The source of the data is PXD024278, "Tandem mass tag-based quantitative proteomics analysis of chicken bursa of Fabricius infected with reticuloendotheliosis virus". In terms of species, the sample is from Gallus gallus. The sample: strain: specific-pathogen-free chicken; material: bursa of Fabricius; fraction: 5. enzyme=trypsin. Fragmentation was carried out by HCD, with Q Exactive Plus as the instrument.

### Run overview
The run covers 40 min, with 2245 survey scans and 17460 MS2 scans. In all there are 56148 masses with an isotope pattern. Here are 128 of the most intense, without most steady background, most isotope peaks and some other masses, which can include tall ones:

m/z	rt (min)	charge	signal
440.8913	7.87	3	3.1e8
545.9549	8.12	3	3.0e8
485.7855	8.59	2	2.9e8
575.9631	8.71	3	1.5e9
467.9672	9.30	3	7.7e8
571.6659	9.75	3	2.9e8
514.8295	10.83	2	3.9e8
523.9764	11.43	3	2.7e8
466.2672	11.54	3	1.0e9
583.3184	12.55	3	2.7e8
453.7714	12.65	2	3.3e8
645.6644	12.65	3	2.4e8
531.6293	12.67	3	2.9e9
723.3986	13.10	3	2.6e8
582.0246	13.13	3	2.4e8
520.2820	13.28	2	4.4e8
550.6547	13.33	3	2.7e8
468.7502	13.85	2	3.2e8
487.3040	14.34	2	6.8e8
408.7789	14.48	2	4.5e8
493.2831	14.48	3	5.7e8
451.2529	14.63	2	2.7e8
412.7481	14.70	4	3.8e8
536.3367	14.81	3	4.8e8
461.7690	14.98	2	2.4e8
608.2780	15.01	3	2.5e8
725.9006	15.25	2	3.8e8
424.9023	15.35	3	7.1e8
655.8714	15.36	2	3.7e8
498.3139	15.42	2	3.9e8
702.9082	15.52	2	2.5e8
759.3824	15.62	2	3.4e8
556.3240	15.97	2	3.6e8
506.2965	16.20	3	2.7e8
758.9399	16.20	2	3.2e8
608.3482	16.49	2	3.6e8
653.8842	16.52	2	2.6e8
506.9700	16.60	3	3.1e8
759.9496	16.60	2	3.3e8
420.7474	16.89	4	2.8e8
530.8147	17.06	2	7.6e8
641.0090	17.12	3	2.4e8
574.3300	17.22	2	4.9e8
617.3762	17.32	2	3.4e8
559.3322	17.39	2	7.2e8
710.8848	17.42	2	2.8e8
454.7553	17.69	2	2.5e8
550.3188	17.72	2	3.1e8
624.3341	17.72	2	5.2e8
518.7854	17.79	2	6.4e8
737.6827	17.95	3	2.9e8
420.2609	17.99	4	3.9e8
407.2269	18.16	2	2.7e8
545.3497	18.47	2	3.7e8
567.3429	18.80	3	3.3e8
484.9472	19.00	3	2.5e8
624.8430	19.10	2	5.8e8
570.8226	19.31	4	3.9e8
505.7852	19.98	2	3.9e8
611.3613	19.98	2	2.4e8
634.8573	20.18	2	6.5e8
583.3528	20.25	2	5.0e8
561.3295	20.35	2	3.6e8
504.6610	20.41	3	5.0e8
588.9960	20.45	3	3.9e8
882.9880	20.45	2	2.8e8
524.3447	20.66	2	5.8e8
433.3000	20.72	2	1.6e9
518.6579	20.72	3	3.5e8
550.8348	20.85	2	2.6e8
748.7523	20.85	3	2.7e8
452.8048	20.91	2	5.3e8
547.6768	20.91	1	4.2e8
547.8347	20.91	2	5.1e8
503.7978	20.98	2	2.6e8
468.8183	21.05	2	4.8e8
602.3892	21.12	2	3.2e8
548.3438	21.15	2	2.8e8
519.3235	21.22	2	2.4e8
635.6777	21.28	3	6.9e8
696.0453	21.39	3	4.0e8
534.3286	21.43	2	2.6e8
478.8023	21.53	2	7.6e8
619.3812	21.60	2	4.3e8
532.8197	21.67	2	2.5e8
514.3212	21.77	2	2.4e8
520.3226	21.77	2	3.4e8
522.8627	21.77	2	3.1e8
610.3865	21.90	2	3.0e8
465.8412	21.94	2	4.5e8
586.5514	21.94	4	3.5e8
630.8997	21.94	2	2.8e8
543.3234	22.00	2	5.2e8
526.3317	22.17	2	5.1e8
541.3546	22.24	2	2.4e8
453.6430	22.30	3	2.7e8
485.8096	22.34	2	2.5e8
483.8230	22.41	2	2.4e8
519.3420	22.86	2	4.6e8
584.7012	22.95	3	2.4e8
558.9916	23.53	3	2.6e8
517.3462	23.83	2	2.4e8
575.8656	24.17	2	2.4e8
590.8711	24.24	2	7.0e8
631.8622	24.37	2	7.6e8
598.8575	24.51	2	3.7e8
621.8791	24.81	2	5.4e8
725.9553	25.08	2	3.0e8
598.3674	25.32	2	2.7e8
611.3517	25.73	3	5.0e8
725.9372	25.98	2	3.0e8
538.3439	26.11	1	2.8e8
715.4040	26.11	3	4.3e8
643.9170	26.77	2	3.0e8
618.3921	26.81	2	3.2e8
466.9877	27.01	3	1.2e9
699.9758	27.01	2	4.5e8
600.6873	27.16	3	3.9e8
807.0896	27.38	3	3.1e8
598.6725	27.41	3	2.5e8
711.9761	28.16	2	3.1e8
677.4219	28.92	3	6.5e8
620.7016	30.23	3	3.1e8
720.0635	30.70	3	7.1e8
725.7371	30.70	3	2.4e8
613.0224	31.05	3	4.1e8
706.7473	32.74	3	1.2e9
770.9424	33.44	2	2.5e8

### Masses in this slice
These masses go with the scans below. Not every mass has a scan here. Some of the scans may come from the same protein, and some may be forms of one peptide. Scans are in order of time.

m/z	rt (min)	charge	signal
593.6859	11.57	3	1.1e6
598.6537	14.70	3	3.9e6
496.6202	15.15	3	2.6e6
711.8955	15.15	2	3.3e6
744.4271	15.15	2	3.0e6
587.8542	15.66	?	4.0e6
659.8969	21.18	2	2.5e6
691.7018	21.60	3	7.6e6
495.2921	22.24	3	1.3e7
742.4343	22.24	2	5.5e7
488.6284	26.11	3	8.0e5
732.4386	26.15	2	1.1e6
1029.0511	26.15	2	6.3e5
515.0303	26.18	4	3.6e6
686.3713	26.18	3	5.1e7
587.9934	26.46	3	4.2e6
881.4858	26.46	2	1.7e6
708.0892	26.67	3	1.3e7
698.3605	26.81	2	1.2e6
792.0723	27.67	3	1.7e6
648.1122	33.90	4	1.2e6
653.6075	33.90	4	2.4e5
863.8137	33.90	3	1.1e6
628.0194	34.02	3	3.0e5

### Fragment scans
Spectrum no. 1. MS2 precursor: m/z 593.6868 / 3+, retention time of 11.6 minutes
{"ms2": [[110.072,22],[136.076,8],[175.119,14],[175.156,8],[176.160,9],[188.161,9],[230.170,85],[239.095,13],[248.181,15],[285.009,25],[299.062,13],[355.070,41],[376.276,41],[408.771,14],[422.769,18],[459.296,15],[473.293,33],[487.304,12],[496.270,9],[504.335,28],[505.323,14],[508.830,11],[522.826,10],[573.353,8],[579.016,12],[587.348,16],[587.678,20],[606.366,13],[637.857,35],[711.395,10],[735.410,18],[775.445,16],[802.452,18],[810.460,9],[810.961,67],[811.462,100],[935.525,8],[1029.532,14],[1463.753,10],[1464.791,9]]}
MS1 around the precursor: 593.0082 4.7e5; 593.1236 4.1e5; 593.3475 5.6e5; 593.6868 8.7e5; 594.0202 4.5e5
Putative peptide: (+229.16)-K(+229.16)QETVETEK(+229.16) [99%]
From: [histone H4]-lysine(20) N-methyltransferase (KMT5A, A0A8V0ZUS5)
Interpreted peaks:
230.170  whole tag
376.276  y1
422.769  b3²⁺
473.293  b4²⁺
487.304  y2-H2O
505.323  y2
522.826  b5²⁺
587.348  b6²⁺
606.366  y3
735.410  y4
935.525  y6

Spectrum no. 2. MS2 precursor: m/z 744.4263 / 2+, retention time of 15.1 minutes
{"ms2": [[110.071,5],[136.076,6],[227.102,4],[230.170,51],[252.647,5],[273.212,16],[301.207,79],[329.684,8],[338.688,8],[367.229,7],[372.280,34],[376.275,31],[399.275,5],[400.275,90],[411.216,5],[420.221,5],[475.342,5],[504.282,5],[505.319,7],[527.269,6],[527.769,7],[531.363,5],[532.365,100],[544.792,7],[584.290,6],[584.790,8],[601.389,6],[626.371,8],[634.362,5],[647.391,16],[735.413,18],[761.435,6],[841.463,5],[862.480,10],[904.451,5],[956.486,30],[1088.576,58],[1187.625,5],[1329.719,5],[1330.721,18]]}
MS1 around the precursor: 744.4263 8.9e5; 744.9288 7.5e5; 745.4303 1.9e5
Putative peptide: (+229.16)-AVPETNN(+0.98)GVK(+229.16) [99%]
From: Peptidase inhibitor 16 (PI16, A0A8V1AB92)
Interpreted peaks:
227.102  int(PE)
230.170  whole tag
273.212  a1
301.207  b1
372.280  a2
376.275  y1
400.275  b2
475.342  y2
532.365  y3
544.792  y8²⁺
626.371  b4
647.391  y4
735.413  parent-H2O²⁺
761.435  y5
841.463  b6
862.480  y6
956.486  b7
1088.576  y8

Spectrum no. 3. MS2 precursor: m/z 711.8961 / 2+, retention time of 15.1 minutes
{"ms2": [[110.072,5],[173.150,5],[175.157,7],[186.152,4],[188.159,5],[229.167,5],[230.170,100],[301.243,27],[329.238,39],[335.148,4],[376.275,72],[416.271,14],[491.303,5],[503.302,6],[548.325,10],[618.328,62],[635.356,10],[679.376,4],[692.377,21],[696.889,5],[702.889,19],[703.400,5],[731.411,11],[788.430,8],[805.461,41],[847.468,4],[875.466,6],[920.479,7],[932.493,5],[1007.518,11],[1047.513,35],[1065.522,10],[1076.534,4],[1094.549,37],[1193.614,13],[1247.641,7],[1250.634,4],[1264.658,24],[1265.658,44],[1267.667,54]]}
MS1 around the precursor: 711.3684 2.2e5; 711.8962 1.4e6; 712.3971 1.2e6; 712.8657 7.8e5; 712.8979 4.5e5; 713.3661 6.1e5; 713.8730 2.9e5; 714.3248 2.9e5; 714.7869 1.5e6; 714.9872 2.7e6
Putative peptide: (+229.16)-VSSDLGSGDK(+229.16) [99%]
From: Protein LZIC (LZIC, Q5ZKW2)
Interpreted peaks:
230.170  whole tag
301.243  a1
329.238  b1
376.275  y1
416.271  b2
491.303  y2
503.302  b3
548.325  y3
618.328  b4
635.356  y4
692.377  y5
702.889  parent-H2O²⁺
731.411  b5
788.430  b6
805.461  y6
847.468  a7
875.466  b7
920.479  y7
932.493  b8
1007.518  y8
1047.513  b9
1076.534  y9-H2O
1094.549  y9

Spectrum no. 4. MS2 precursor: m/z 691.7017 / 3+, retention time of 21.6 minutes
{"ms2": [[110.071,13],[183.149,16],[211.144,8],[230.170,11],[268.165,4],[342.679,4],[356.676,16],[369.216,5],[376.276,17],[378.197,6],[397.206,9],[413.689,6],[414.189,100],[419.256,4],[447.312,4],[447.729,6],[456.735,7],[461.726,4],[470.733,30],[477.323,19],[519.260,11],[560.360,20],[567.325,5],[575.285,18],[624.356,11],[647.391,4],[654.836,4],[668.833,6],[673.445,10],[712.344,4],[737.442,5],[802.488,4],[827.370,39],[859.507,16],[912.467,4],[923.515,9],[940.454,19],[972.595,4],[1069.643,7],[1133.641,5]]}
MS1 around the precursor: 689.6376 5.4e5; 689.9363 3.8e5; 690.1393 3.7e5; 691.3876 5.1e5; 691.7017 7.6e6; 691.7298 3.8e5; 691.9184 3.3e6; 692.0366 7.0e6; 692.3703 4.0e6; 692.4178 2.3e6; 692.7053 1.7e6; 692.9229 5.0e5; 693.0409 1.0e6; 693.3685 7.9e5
Putative peptide: (+229.16)-ESEHDLPLGEIM(+15.99)TK(+229.16) [99%]
From: Inosine-5'-monophosphate dehydrogenase (IMPDH2, A0A1D5PSI2)
Interpreted peaks:
110.071  imm. H
183.149  int(LP-CO)
211.144  int(LP)
230.170  whole tag
268.165  int(PLG)
356.676  b4²⁺
376.276  y1
397.206  int(PLGE)
414.189  b5²⁺
461.726  b6-H2O²⁺
470.733  b6²⁺
477.323  y2
519.260  b7²⁺
560.360  y3-CH4SO
567.325  y8²⁺
575.285  b3
624.356  y3
668.833  b10²⁺
673.445  y4-CH4SO
712.344  b4
737.442  y4
802.488  y5-CH4SO
827.370  b5
859.507  y6-CH4SO
912.467  a6
923.515  y6
940.454  b6
972.595  y7-CH4SO
1069.643  y8-CH4SO
1133.641  y8

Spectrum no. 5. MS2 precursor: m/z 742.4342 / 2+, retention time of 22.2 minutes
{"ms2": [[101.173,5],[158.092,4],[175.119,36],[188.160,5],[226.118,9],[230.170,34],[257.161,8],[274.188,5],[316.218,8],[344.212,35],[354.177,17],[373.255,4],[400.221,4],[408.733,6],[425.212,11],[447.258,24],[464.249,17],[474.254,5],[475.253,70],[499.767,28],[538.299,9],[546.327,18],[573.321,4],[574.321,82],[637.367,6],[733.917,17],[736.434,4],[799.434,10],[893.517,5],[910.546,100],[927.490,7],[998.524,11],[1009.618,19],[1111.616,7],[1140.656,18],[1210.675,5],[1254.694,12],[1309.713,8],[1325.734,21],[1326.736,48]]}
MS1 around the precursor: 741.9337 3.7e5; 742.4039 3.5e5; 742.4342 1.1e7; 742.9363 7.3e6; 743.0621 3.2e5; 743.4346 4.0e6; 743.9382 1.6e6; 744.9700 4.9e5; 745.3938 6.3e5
Putative peptide: (+229.16)-NMVPQQALVVR [99%]
From: Sodium/potassium-transporting ATPase subunit alpha-1 (ATP1A1, P09572)
Interpreted peaks:
158.092  y1-NH3
175.119  y1
226.118  int(PQ)
230.170  whole tag
257.161  y2-NH3
274.188  y2
316.218  a1
344.212  b1
354.177  int(PQQ)
373.255  y3
425.212  int(PQQA)
447.258  a2
475.253  b2
538.299  int(PQQAL)
546.327  a3
574.321  b3
637.367  int(PQQALV)
733.917  parent-NH3²⁺
799.434  b5
893.517  y8-NH3
910.546  y8
927.490  b6
998.524  b7
1009.618  y9
1111.616  b8
1140.656  y10
1210.675  b9

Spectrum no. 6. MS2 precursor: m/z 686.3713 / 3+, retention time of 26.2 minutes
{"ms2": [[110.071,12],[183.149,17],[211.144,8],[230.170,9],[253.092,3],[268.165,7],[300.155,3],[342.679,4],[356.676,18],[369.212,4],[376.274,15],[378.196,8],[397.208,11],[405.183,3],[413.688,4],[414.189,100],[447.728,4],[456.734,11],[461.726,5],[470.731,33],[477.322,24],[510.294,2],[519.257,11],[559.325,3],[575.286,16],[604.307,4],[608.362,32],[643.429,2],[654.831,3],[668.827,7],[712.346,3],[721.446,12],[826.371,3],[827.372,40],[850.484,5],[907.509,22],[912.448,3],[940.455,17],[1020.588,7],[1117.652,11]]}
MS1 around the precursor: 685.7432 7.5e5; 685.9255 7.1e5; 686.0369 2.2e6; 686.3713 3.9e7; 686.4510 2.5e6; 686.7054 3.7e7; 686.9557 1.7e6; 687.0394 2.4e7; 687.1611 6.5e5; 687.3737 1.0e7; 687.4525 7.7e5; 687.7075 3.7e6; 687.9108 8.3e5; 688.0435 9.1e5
Relative to scan 4, this peptide measures about 15.99 Da lighter. Recurring here: that scan's b5, b5²⁺, b6, b6²⁺, b7²⁺, b10²⁺, y1 and y2. Shifted by that mass, divided by the ion's charge: that scan's y3 to 608.362, y4 to 721.446, y6 to 907.509, y8 to 1117.652, y8²⁺ to 559.325.
Putative peptide: (+229.16)-ESEHDLPLGEIMTK(+229.16) [99%]
From: Inosine-5'-monophosphate dehydrogenase (IMPDH2, A0A1D5PSI2)
Interpreted peaks:
110.071  imm. H
183.149  int(LP-CO)
211.144  int(LP)
230.170  whole tag
253.092  int(HD)
268.165  int(PLG)
300.155  int(LGE)
356.676  b4²⁺
376.274  y1
397.208  int(PLGE)
405.183  b5-H2O²⁺
414.189  b5²⁺
461.726  b6-H2O²⁺
470.731  b6²⁺
477.322  y2
510.294  int(PLGEI)
519.257  b7²⁺
559.325  y8²⁺
575.286  b3
604.307  b9²⁺
608.362  y3
668.827  b10²⁺
712.346  b4
721.446  y4
827.372  b5
850.484  y5
907.509  y6
940.455  b6
1020.588  y7
1117.652  y8

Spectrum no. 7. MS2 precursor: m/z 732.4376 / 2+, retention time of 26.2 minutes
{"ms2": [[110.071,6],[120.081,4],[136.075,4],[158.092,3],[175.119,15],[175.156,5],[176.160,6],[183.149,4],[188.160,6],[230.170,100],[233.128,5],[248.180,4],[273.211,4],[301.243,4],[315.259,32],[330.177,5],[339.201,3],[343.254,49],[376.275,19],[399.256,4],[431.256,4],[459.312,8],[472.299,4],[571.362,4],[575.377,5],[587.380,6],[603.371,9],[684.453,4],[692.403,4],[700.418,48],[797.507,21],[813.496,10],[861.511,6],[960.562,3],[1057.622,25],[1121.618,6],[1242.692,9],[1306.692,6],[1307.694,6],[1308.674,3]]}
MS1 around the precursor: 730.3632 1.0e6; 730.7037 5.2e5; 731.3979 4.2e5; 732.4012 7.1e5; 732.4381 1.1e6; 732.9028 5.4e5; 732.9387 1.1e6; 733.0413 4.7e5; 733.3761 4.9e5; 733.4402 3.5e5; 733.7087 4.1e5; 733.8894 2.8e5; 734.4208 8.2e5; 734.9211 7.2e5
Putative peptide: (+229.16)-LPYPLQM(+15.99)K(+229.16) [99%]
From: Endoplasmic reticulum membrane protein complex subunit 7 (EMC7, E1C0R9)
Interpreted peaks:
136.075  imm. Y
230.170  whole tag
315.259  a1
339.201  int(PLQ)
343.254  b1
376.275  y1
399.256  y5-CH4SO²⁺
431.256  y5²⁺
459.312  y2-CH4SO
575.377  a3
603.371  b3
700.418  b4
797.507  y5-CH4SO
813.496  b5
861.511  y5
1057.622  y7-CH4SO
1121.618  y7

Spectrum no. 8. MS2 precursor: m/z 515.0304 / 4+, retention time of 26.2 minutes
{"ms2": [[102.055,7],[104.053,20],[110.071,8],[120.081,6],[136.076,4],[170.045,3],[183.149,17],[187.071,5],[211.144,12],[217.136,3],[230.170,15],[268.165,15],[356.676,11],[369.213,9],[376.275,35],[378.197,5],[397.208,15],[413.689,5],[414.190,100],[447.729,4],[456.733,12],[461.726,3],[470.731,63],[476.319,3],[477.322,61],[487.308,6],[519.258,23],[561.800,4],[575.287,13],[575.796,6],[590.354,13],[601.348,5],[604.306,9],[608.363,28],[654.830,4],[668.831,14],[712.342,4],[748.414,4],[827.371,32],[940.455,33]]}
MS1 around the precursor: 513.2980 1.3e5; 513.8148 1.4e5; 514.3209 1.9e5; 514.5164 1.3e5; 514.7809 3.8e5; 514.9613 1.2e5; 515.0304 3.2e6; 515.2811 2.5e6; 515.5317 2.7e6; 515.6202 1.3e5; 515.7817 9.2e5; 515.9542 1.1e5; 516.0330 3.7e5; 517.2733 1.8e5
The same neutral mass as scan 6, at another charge and at about the same time. The peaks in common include scan 6's b6, b6²⁺, b7²⁺, b9²⁺, b10²⁺, y1, y2 and y3.
Putative peptide: (+229.16)-ESEHDLPLGEIMTK(+229.16) [99%]
From: Inosine-5'-monophosphate dehydrogenase (IMPDH2, A0A1D5PSI2)
Interpreted peaks:
102.055  imm. E
104.053  imm. M
110.071  imm. H
183.149  int(LP-CO)
187.071  int(GE)
211.144  int(LP)
230.170  whole tag
268.165  int(PLG)
356.676  b4²⁺
376.275  y1
397.208  int(PLGE)
414.190  b5²⁺
461.726  b6-H2O²⁺
470.731  b6²⁺
477.322  y2
519.258  b7²⁺
575.287  b3
575.796  b8²⁺
590.354  y3-H2O
604.306  b9²⁺
608.363  y3
668.831  b10²⁺
712.342  b4
827.371  b5
940.455  b6

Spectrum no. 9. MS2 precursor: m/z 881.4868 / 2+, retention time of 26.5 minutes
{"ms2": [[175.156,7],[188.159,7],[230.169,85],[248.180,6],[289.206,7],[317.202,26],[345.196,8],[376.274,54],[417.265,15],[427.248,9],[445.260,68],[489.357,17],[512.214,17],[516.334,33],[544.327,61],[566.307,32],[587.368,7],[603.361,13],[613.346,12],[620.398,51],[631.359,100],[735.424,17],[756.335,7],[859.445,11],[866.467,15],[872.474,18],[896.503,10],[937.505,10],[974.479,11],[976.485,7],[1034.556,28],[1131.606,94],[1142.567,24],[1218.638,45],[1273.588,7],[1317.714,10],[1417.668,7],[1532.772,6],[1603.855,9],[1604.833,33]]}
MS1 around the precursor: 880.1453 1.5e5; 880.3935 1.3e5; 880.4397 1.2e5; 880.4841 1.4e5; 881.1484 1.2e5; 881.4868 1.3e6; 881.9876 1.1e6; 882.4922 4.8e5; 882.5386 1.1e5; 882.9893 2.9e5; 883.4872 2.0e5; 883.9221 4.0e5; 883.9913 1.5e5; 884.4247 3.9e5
Putative peptide: (+229.16)-SQVSPPAMDMLK(+229.16) [99%]
From: Peptidase inhibitor 16 (PI16, A0A8V1AB92)
Interpreted peaks:
230.169  whole tag
289.206  a1
317.202  b1
376.274  y1
417.265  a2
427.248  b2-H2O
445.260  b2
489.357  y2
512.214  int(PPAMD)
516.334  a3
544.327  b3
566.307  y8²⁺
603.361  a4
613.346  b4-H2O
620.398  y3
631.359  b4
735.424  y4
866.467  y5
872.474  parent-H2O²⁺
896.503  b7
937.505  y6
1034.556  y7
1131.606  y8
1142.567  b9
1218.638  y9
1317.714  y10

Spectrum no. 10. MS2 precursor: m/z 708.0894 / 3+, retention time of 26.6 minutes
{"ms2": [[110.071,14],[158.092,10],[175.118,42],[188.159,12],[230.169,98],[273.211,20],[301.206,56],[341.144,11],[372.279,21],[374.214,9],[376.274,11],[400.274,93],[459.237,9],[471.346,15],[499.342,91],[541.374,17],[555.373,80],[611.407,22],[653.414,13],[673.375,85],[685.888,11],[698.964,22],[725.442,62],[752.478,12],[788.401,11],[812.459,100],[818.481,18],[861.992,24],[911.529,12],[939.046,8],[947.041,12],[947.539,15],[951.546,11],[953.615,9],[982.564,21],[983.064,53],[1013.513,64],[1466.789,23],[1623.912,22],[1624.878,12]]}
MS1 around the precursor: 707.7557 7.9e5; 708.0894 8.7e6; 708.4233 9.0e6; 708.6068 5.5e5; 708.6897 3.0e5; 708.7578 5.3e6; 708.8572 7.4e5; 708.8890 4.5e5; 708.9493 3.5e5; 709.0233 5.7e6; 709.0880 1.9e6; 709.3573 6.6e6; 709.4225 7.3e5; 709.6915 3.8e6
Putative peptide: (+229.16)-AVVPGVK(+229.16)PQDWIAGAR [99%]
From: Endoplasmic reticulum membrane protein complex subunit 7 (EMC7, E1C0R9)
Interpreted peaks:
158.092  y1-NH3
175.118  y1
230.169  whole tag
273.211  a1
301.206  b1
341.144  int(PQD)
372.279  a2
374.214  y4
400.274  b2
471.346  a3
499.342  b3
555.373  b7²⁺
611.407  int(PGVK(+229.16))
653.414  b5
673.375  y6
685.888  y10²⁺
725.442  b10²⁺
752.478  b6
788.401  y7
812.459  y13²⁺
818.481  b11²⁺
861.992  y14²⁺
911.529  y15²⁺
939.046  b14²⁺
1013.513  y9
1623.912  y13

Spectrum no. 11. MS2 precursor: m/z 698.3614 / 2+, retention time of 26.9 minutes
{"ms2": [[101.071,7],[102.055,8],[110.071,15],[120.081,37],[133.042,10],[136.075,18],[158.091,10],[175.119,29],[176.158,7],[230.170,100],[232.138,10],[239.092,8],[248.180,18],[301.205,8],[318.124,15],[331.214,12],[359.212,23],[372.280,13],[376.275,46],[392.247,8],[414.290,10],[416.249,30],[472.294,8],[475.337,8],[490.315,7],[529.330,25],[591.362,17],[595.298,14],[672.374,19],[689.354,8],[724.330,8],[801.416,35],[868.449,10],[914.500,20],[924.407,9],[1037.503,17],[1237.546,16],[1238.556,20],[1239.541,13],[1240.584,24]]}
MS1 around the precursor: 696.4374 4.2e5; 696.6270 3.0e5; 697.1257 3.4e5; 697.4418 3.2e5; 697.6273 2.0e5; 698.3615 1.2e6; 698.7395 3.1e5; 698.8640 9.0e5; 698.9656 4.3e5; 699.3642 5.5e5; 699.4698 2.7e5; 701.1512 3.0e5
Putative peptide: (+229.16)-EIAEELFC(+57.02)R [99%]
From: AMP deaminase (AMPD2, A0A8V1ADW8)
Interpreted peaks:
102.055  imm. E
120.081  imm. F
133.042  imm. C(cam)
158.091  y1-NH3
175.119  y1
230.170  whole tag
318.124  y2-NH3
331.214  a1
359.212  b1
472.294  b2
595.298  y4
672.374  b4
689.354  parent-H2O²⁺
801.416  b5
914.500  b6
1037.503  y8

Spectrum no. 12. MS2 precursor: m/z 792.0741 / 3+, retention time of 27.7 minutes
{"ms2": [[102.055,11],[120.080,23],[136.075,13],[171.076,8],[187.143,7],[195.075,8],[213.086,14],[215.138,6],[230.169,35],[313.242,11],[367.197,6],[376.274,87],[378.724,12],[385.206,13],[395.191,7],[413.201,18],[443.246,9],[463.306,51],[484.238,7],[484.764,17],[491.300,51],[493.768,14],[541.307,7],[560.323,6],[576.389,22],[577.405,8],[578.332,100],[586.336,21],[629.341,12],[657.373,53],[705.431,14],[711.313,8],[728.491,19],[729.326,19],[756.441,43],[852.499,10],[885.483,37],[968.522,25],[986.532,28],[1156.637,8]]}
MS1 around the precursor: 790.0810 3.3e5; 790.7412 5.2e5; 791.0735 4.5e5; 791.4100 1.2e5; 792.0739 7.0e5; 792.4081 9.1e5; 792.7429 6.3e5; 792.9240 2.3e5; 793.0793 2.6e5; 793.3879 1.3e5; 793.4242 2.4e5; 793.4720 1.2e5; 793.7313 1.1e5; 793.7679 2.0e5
Putative peptide: (+229.16)-NLEAVETLGSTSTIC(+47.98)SDK(+229.16) [90%]
From: a variant or close relative of Sodium/potassium-transporting ATPase subunit alpha-1 (ATP1A1, P09572)
Interpreted peaks:
102.055  imm. E
187.143  int(TL-CO)
215.138  int(TL)
230.169  whole tag
376.274  y1
443.246  int(VETL)
491.300  y2
560.323  y3-H2O
578.332  y3
586.336  b3
657.373  b4
711.313  y4-H2O
729.326  y4
756.441  b5
885.483  b6
968.522  b7-H2O
986.532  b7
1156.637  b9

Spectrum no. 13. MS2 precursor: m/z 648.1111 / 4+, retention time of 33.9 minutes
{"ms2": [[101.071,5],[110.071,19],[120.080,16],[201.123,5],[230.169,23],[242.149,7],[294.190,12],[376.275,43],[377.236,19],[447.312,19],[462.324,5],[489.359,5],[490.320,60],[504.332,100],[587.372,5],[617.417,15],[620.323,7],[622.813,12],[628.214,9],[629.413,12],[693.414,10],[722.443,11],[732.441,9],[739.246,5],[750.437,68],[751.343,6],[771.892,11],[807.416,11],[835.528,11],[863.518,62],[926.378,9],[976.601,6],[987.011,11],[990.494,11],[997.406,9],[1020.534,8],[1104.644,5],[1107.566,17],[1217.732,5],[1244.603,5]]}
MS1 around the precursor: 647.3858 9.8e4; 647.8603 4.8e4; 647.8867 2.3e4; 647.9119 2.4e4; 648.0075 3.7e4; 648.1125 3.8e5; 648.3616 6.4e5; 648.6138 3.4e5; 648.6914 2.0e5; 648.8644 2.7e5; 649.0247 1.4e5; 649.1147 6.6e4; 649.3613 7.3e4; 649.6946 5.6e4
Putative peptide: (+229.16)-FIPYLIAGIQHSC(+57.02)QDIGAK(+229.16) [99%]
From: Inosine-5'-monophosphate dehydrogenase (IMPDH2, A0A1D5PSI2)
Interpreted peaks:
101.071  imm. Q
110.071  imm. H
120.080  imm. F
230.169  whole tag
242.149  int(IQ)
376.275  y1
377.236  b1
447.312  y2
462.324  a2
490.320  b2
504.332  y3
587.372  b3
617.417  y4
622.813  y9²⁺
722.443  a4
732.441  y5
750.437  b4
771.892  y12²⁺
807.416  y13²⁺
835.528  a5
863.518  b5
976.601  b6
987.011  b15²⁺
1020.534  y7
1104.644  b8
1107.566  y8
1217.732  b9
1244.603  y9

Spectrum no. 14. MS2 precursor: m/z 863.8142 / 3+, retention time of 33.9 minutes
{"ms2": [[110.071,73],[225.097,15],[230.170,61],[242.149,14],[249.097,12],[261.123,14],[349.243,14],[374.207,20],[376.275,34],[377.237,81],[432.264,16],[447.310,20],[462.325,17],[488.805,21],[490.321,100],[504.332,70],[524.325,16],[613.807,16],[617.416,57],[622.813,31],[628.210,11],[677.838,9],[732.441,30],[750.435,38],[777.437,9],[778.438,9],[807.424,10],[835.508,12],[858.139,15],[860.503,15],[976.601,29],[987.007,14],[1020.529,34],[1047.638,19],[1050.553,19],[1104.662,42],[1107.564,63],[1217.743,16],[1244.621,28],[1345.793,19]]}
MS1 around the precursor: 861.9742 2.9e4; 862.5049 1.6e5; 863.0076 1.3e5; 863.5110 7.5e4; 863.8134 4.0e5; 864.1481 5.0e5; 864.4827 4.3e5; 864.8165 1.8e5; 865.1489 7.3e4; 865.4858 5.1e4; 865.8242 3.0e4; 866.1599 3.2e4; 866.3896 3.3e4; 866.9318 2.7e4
Same neutral mass as scan 13, at another charge and at about the same time. Shared peaks include that scan's y2, y3, y4, y5, y7, y8, y9 and y9²⁺.
Putative peptide: (+229.16)-FIPYLIAGIQHSC(+57.02)QDIGAK(+229.16) [99%]
From: Inosine-5'-monophosphate dehydrogenase (IMPDH2, A0A1D5PSI2)
Interpreted peaks:
110.071  imm. H
225.097  int(HS)
230.170  whole tag
242.149  int(IQ)
261.123  int(PY)
349.243  a1
374.207  int(IPY)
376.275  y1
377.237  b1
447.310  y2
462.325  a2
490.321  b2
504.332  y3
613.807  y9-H2O²⁺
617.416  y4
622.813  y9²⁺
677.838  y10-H2O²⁺
732.441  y5
750.435  b4
858.139  parent-NH3³⁺
860.503  y6
976.601  b6
987.007  b15²⁺
1020.529  y7
1047.638  b7
1050.553  y17²⁺
1104.662  b8
1107.564  y8
1217.743  b9
1244.621  y9
1345.793  b10

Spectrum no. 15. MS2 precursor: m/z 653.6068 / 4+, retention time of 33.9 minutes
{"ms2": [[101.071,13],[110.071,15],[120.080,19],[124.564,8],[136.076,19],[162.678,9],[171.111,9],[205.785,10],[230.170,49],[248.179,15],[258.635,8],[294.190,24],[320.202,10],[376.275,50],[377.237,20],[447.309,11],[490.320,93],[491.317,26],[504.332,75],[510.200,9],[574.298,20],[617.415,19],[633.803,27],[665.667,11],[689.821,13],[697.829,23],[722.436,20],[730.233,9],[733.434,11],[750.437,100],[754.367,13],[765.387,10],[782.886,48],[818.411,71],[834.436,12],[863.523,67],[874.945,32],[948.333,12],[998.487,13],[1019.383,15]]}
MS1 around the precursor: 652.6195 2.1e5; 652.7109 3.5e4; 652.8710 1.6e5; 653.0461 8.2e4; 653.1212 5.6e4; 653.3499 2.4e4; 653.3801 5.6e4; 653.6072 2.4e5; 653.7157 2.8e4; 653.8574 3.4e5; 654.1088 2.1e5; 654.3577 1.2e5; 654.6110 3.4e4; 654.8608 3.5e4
Against scan 14, the neutral mass is about 21.98 Da heavier. The peaks in common include scan 14's b1, b2, b4, y1, y2, y3 and y4. Shifted by that mass, divided by the ion's charge: scan 14's y9²⁺ to 633.803.
Putative peptide: (+229.16)-FIPYLIAGIQHSC(+57.02)QDIGAK(+229.16), carrying a sodium ion in place of a proton (+21.982 Da) at an undetermined site [90%]
From: Inosine-5'-monophosphate dehydrogenase (IMPDH2, A0A1D5PSI2)
Interpreted peaks:
101.071  imm. Q
110.071  imm. H
120.080  imm. F
136.076  imm. Y
171.111  int(GI)
230.170  whole tag
376.275  y1
377.237  b1
447.309  y2
490.320  b2
504.332  y3
617.415  y4
633.803  y9²⁺
697.829  y10²⁺
722.436  a4
750.437  b4
754.367  y11²⁺
782.886  y12²⁺
818.411  y13²⁺
863.523  b5
874.945  y14²⁺

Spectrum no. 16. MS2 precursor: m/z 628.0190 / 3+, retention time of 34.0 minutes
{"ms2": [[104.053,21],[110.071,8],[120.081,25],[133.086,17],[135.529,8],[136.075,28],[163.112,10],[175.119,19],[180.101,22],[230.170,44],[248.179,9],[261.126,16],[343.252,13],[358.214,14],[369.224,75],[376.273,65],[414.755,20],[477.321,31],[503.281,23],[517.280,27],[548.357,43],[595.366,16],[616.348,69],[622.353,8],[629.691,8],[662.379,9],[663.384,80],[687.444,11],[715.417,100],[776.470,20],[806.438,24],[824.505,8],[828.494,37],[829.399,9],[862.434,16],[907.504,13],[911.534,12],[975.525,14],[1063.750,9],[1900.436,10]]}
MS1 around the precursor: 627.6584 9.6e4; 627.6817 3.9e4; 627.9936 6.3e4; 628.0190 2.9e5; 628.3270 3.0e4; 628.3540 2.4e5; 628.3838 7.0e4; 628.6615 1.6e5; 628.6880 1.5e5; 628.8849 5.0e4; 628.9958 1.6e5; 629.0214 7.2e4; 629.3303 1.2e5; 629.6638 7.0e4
Putative peptide: (+229.16)-TADVVIM(+15.99)MLDATK(+229.16) [99%]
From: Developmentally-regulated GTP-binding protein 2 (DRG2, F1NIK3)
Interpreted peaks:
104.053  imm. M
230.170  whole tag
261.126  int(IM(+15.99))
376.273  y1
477.321  y2
517.280  b3
548.357  y3
616.348  b4
663.384  y4
715.417  b5
776.470  y5
828.494  b6
907.504  y6
911.534  b7-CH4SO
975.525  b7

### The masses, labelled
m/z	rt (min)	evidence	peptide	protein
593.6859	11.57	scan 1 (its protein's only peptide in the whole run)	(+229.16)-K(+229.16)QETVETEK(+229.16)	KMT5A (rests on one peptide)
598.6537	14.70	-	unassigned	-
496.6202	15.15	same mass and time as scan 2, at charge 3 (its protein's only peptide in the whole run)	(+229.16)-AVPETNN(+0.98)GVK(+229.16)	PI16 (rests on one peptide)
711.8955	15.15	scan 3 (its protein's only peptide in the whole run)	(+229.16)-VSSDLGSGDK(+229.16)	LZIC (rests on one peptide)
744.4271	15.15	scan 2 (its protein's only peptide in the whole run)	(+229.16)-AVPETNN(+0.98)GVK(+229.16)	PI16 (rests on one peptide)
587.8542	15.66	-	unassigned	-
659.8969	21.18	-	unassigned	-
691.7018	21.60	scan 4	(+229.16)-ESEHDLPLGEIM(+15.99)TK(+229.16)	IMPDH2
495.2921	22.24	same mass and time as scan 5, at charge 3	(+229.16)-NMVPQQALVVR	ATP1A1
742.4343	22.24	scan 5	(+229.16)-NMVPQQALVVR	ATP1A1
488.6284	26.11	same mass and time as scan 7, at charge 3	(+229.16)-LPYPLQM(+15.99)K(+229.16)	EMC7
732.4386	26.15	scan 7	(+229.16)-LPYPLQM(+15.99)K(+229.16)	EMC7
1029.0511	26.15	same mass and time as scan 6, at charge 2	(+229.16)-ESEHDLPLGEIMTK(+229.16)	IMPDH2
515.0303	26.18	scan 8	(+229.16)-ESEHDLPLGEIMTK(+229.16)	IMPDH2
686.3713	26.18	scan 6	(+229.16)-ESEHDLPLGEIMTK(+229.16)	IMPDH2
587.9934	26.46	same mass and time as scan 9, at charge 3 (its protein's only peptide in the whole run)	(+229.16)-SQVSPPAMDMLK(+229.16)	PI16 (rests on one peptide)
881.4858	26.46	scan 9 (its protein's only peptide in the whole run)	(+229.16)-SQVSPPAMDMLK(+229.16)	PI16 (rests on one peptide)
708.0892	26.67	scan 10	(+229.16)-AVVPGVK(+229.16)PQDWIAGAR	EMC7
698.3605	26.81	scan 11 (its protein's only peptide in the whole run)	(+229.16)-EIAEELFC(+57.02)R	AMPD2 (rests on one peptide)
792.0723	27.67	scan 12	(+229.16)-NLEAVETLGSTSTIC(+47.98)SDK(+229.16)	a variant or close relative of ATP1A1
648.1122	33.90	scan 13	(+229.16)-FIPYLIAGIQHSC(+57.02)QDIGAK(+229.16)	IMPDH2
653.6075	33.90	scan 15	(+229.16)-FIPYLIAGIQHSC(+57.02)QDIGAK(+229.16) and a sodium ion in place of a proton (+21.982 Da), position not fixed by the fragments	IMPDH2
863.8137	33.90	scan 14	(+229.16)-FIPYLIAGIQHSC(+57.02)QDIGAK(+229.16)	IMPDH2
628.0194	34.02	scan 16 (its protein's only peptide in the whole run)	(+229.16)-TADVVIM(+15.99)MLDATK(+229.16)	DRG2 (rests on one peptide)

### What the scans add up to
- Scans 2 and 9: 2 peptides of Peptidase inhibitor 16 (PI16, A0A8V1AB92). These scans cover residues 75-86 and 612-621 of its 738 residues.
- Scans 4, 6, 8, 13, 14 and 15: 2 peptides of Inosine-5'-monophosphate dehydrogenase (IMPDH2, A0A1D5PSI2). These scans cover residues 168-181 and 480-498 of its 538 residues.
- Scans 5 and 12: 2 peptides of Sodium/potassium-transporting ATPase subunit alpha-1 (ATP1A1, P09572) or of its close relatives.
- Scans 7 and 10: 2 peptides of Endoplasmic reticulum membrane protein complex subunit 7 (EMC7, E1C0R9). These scans cover residues 55-70 and 138-145 of its 246 residues.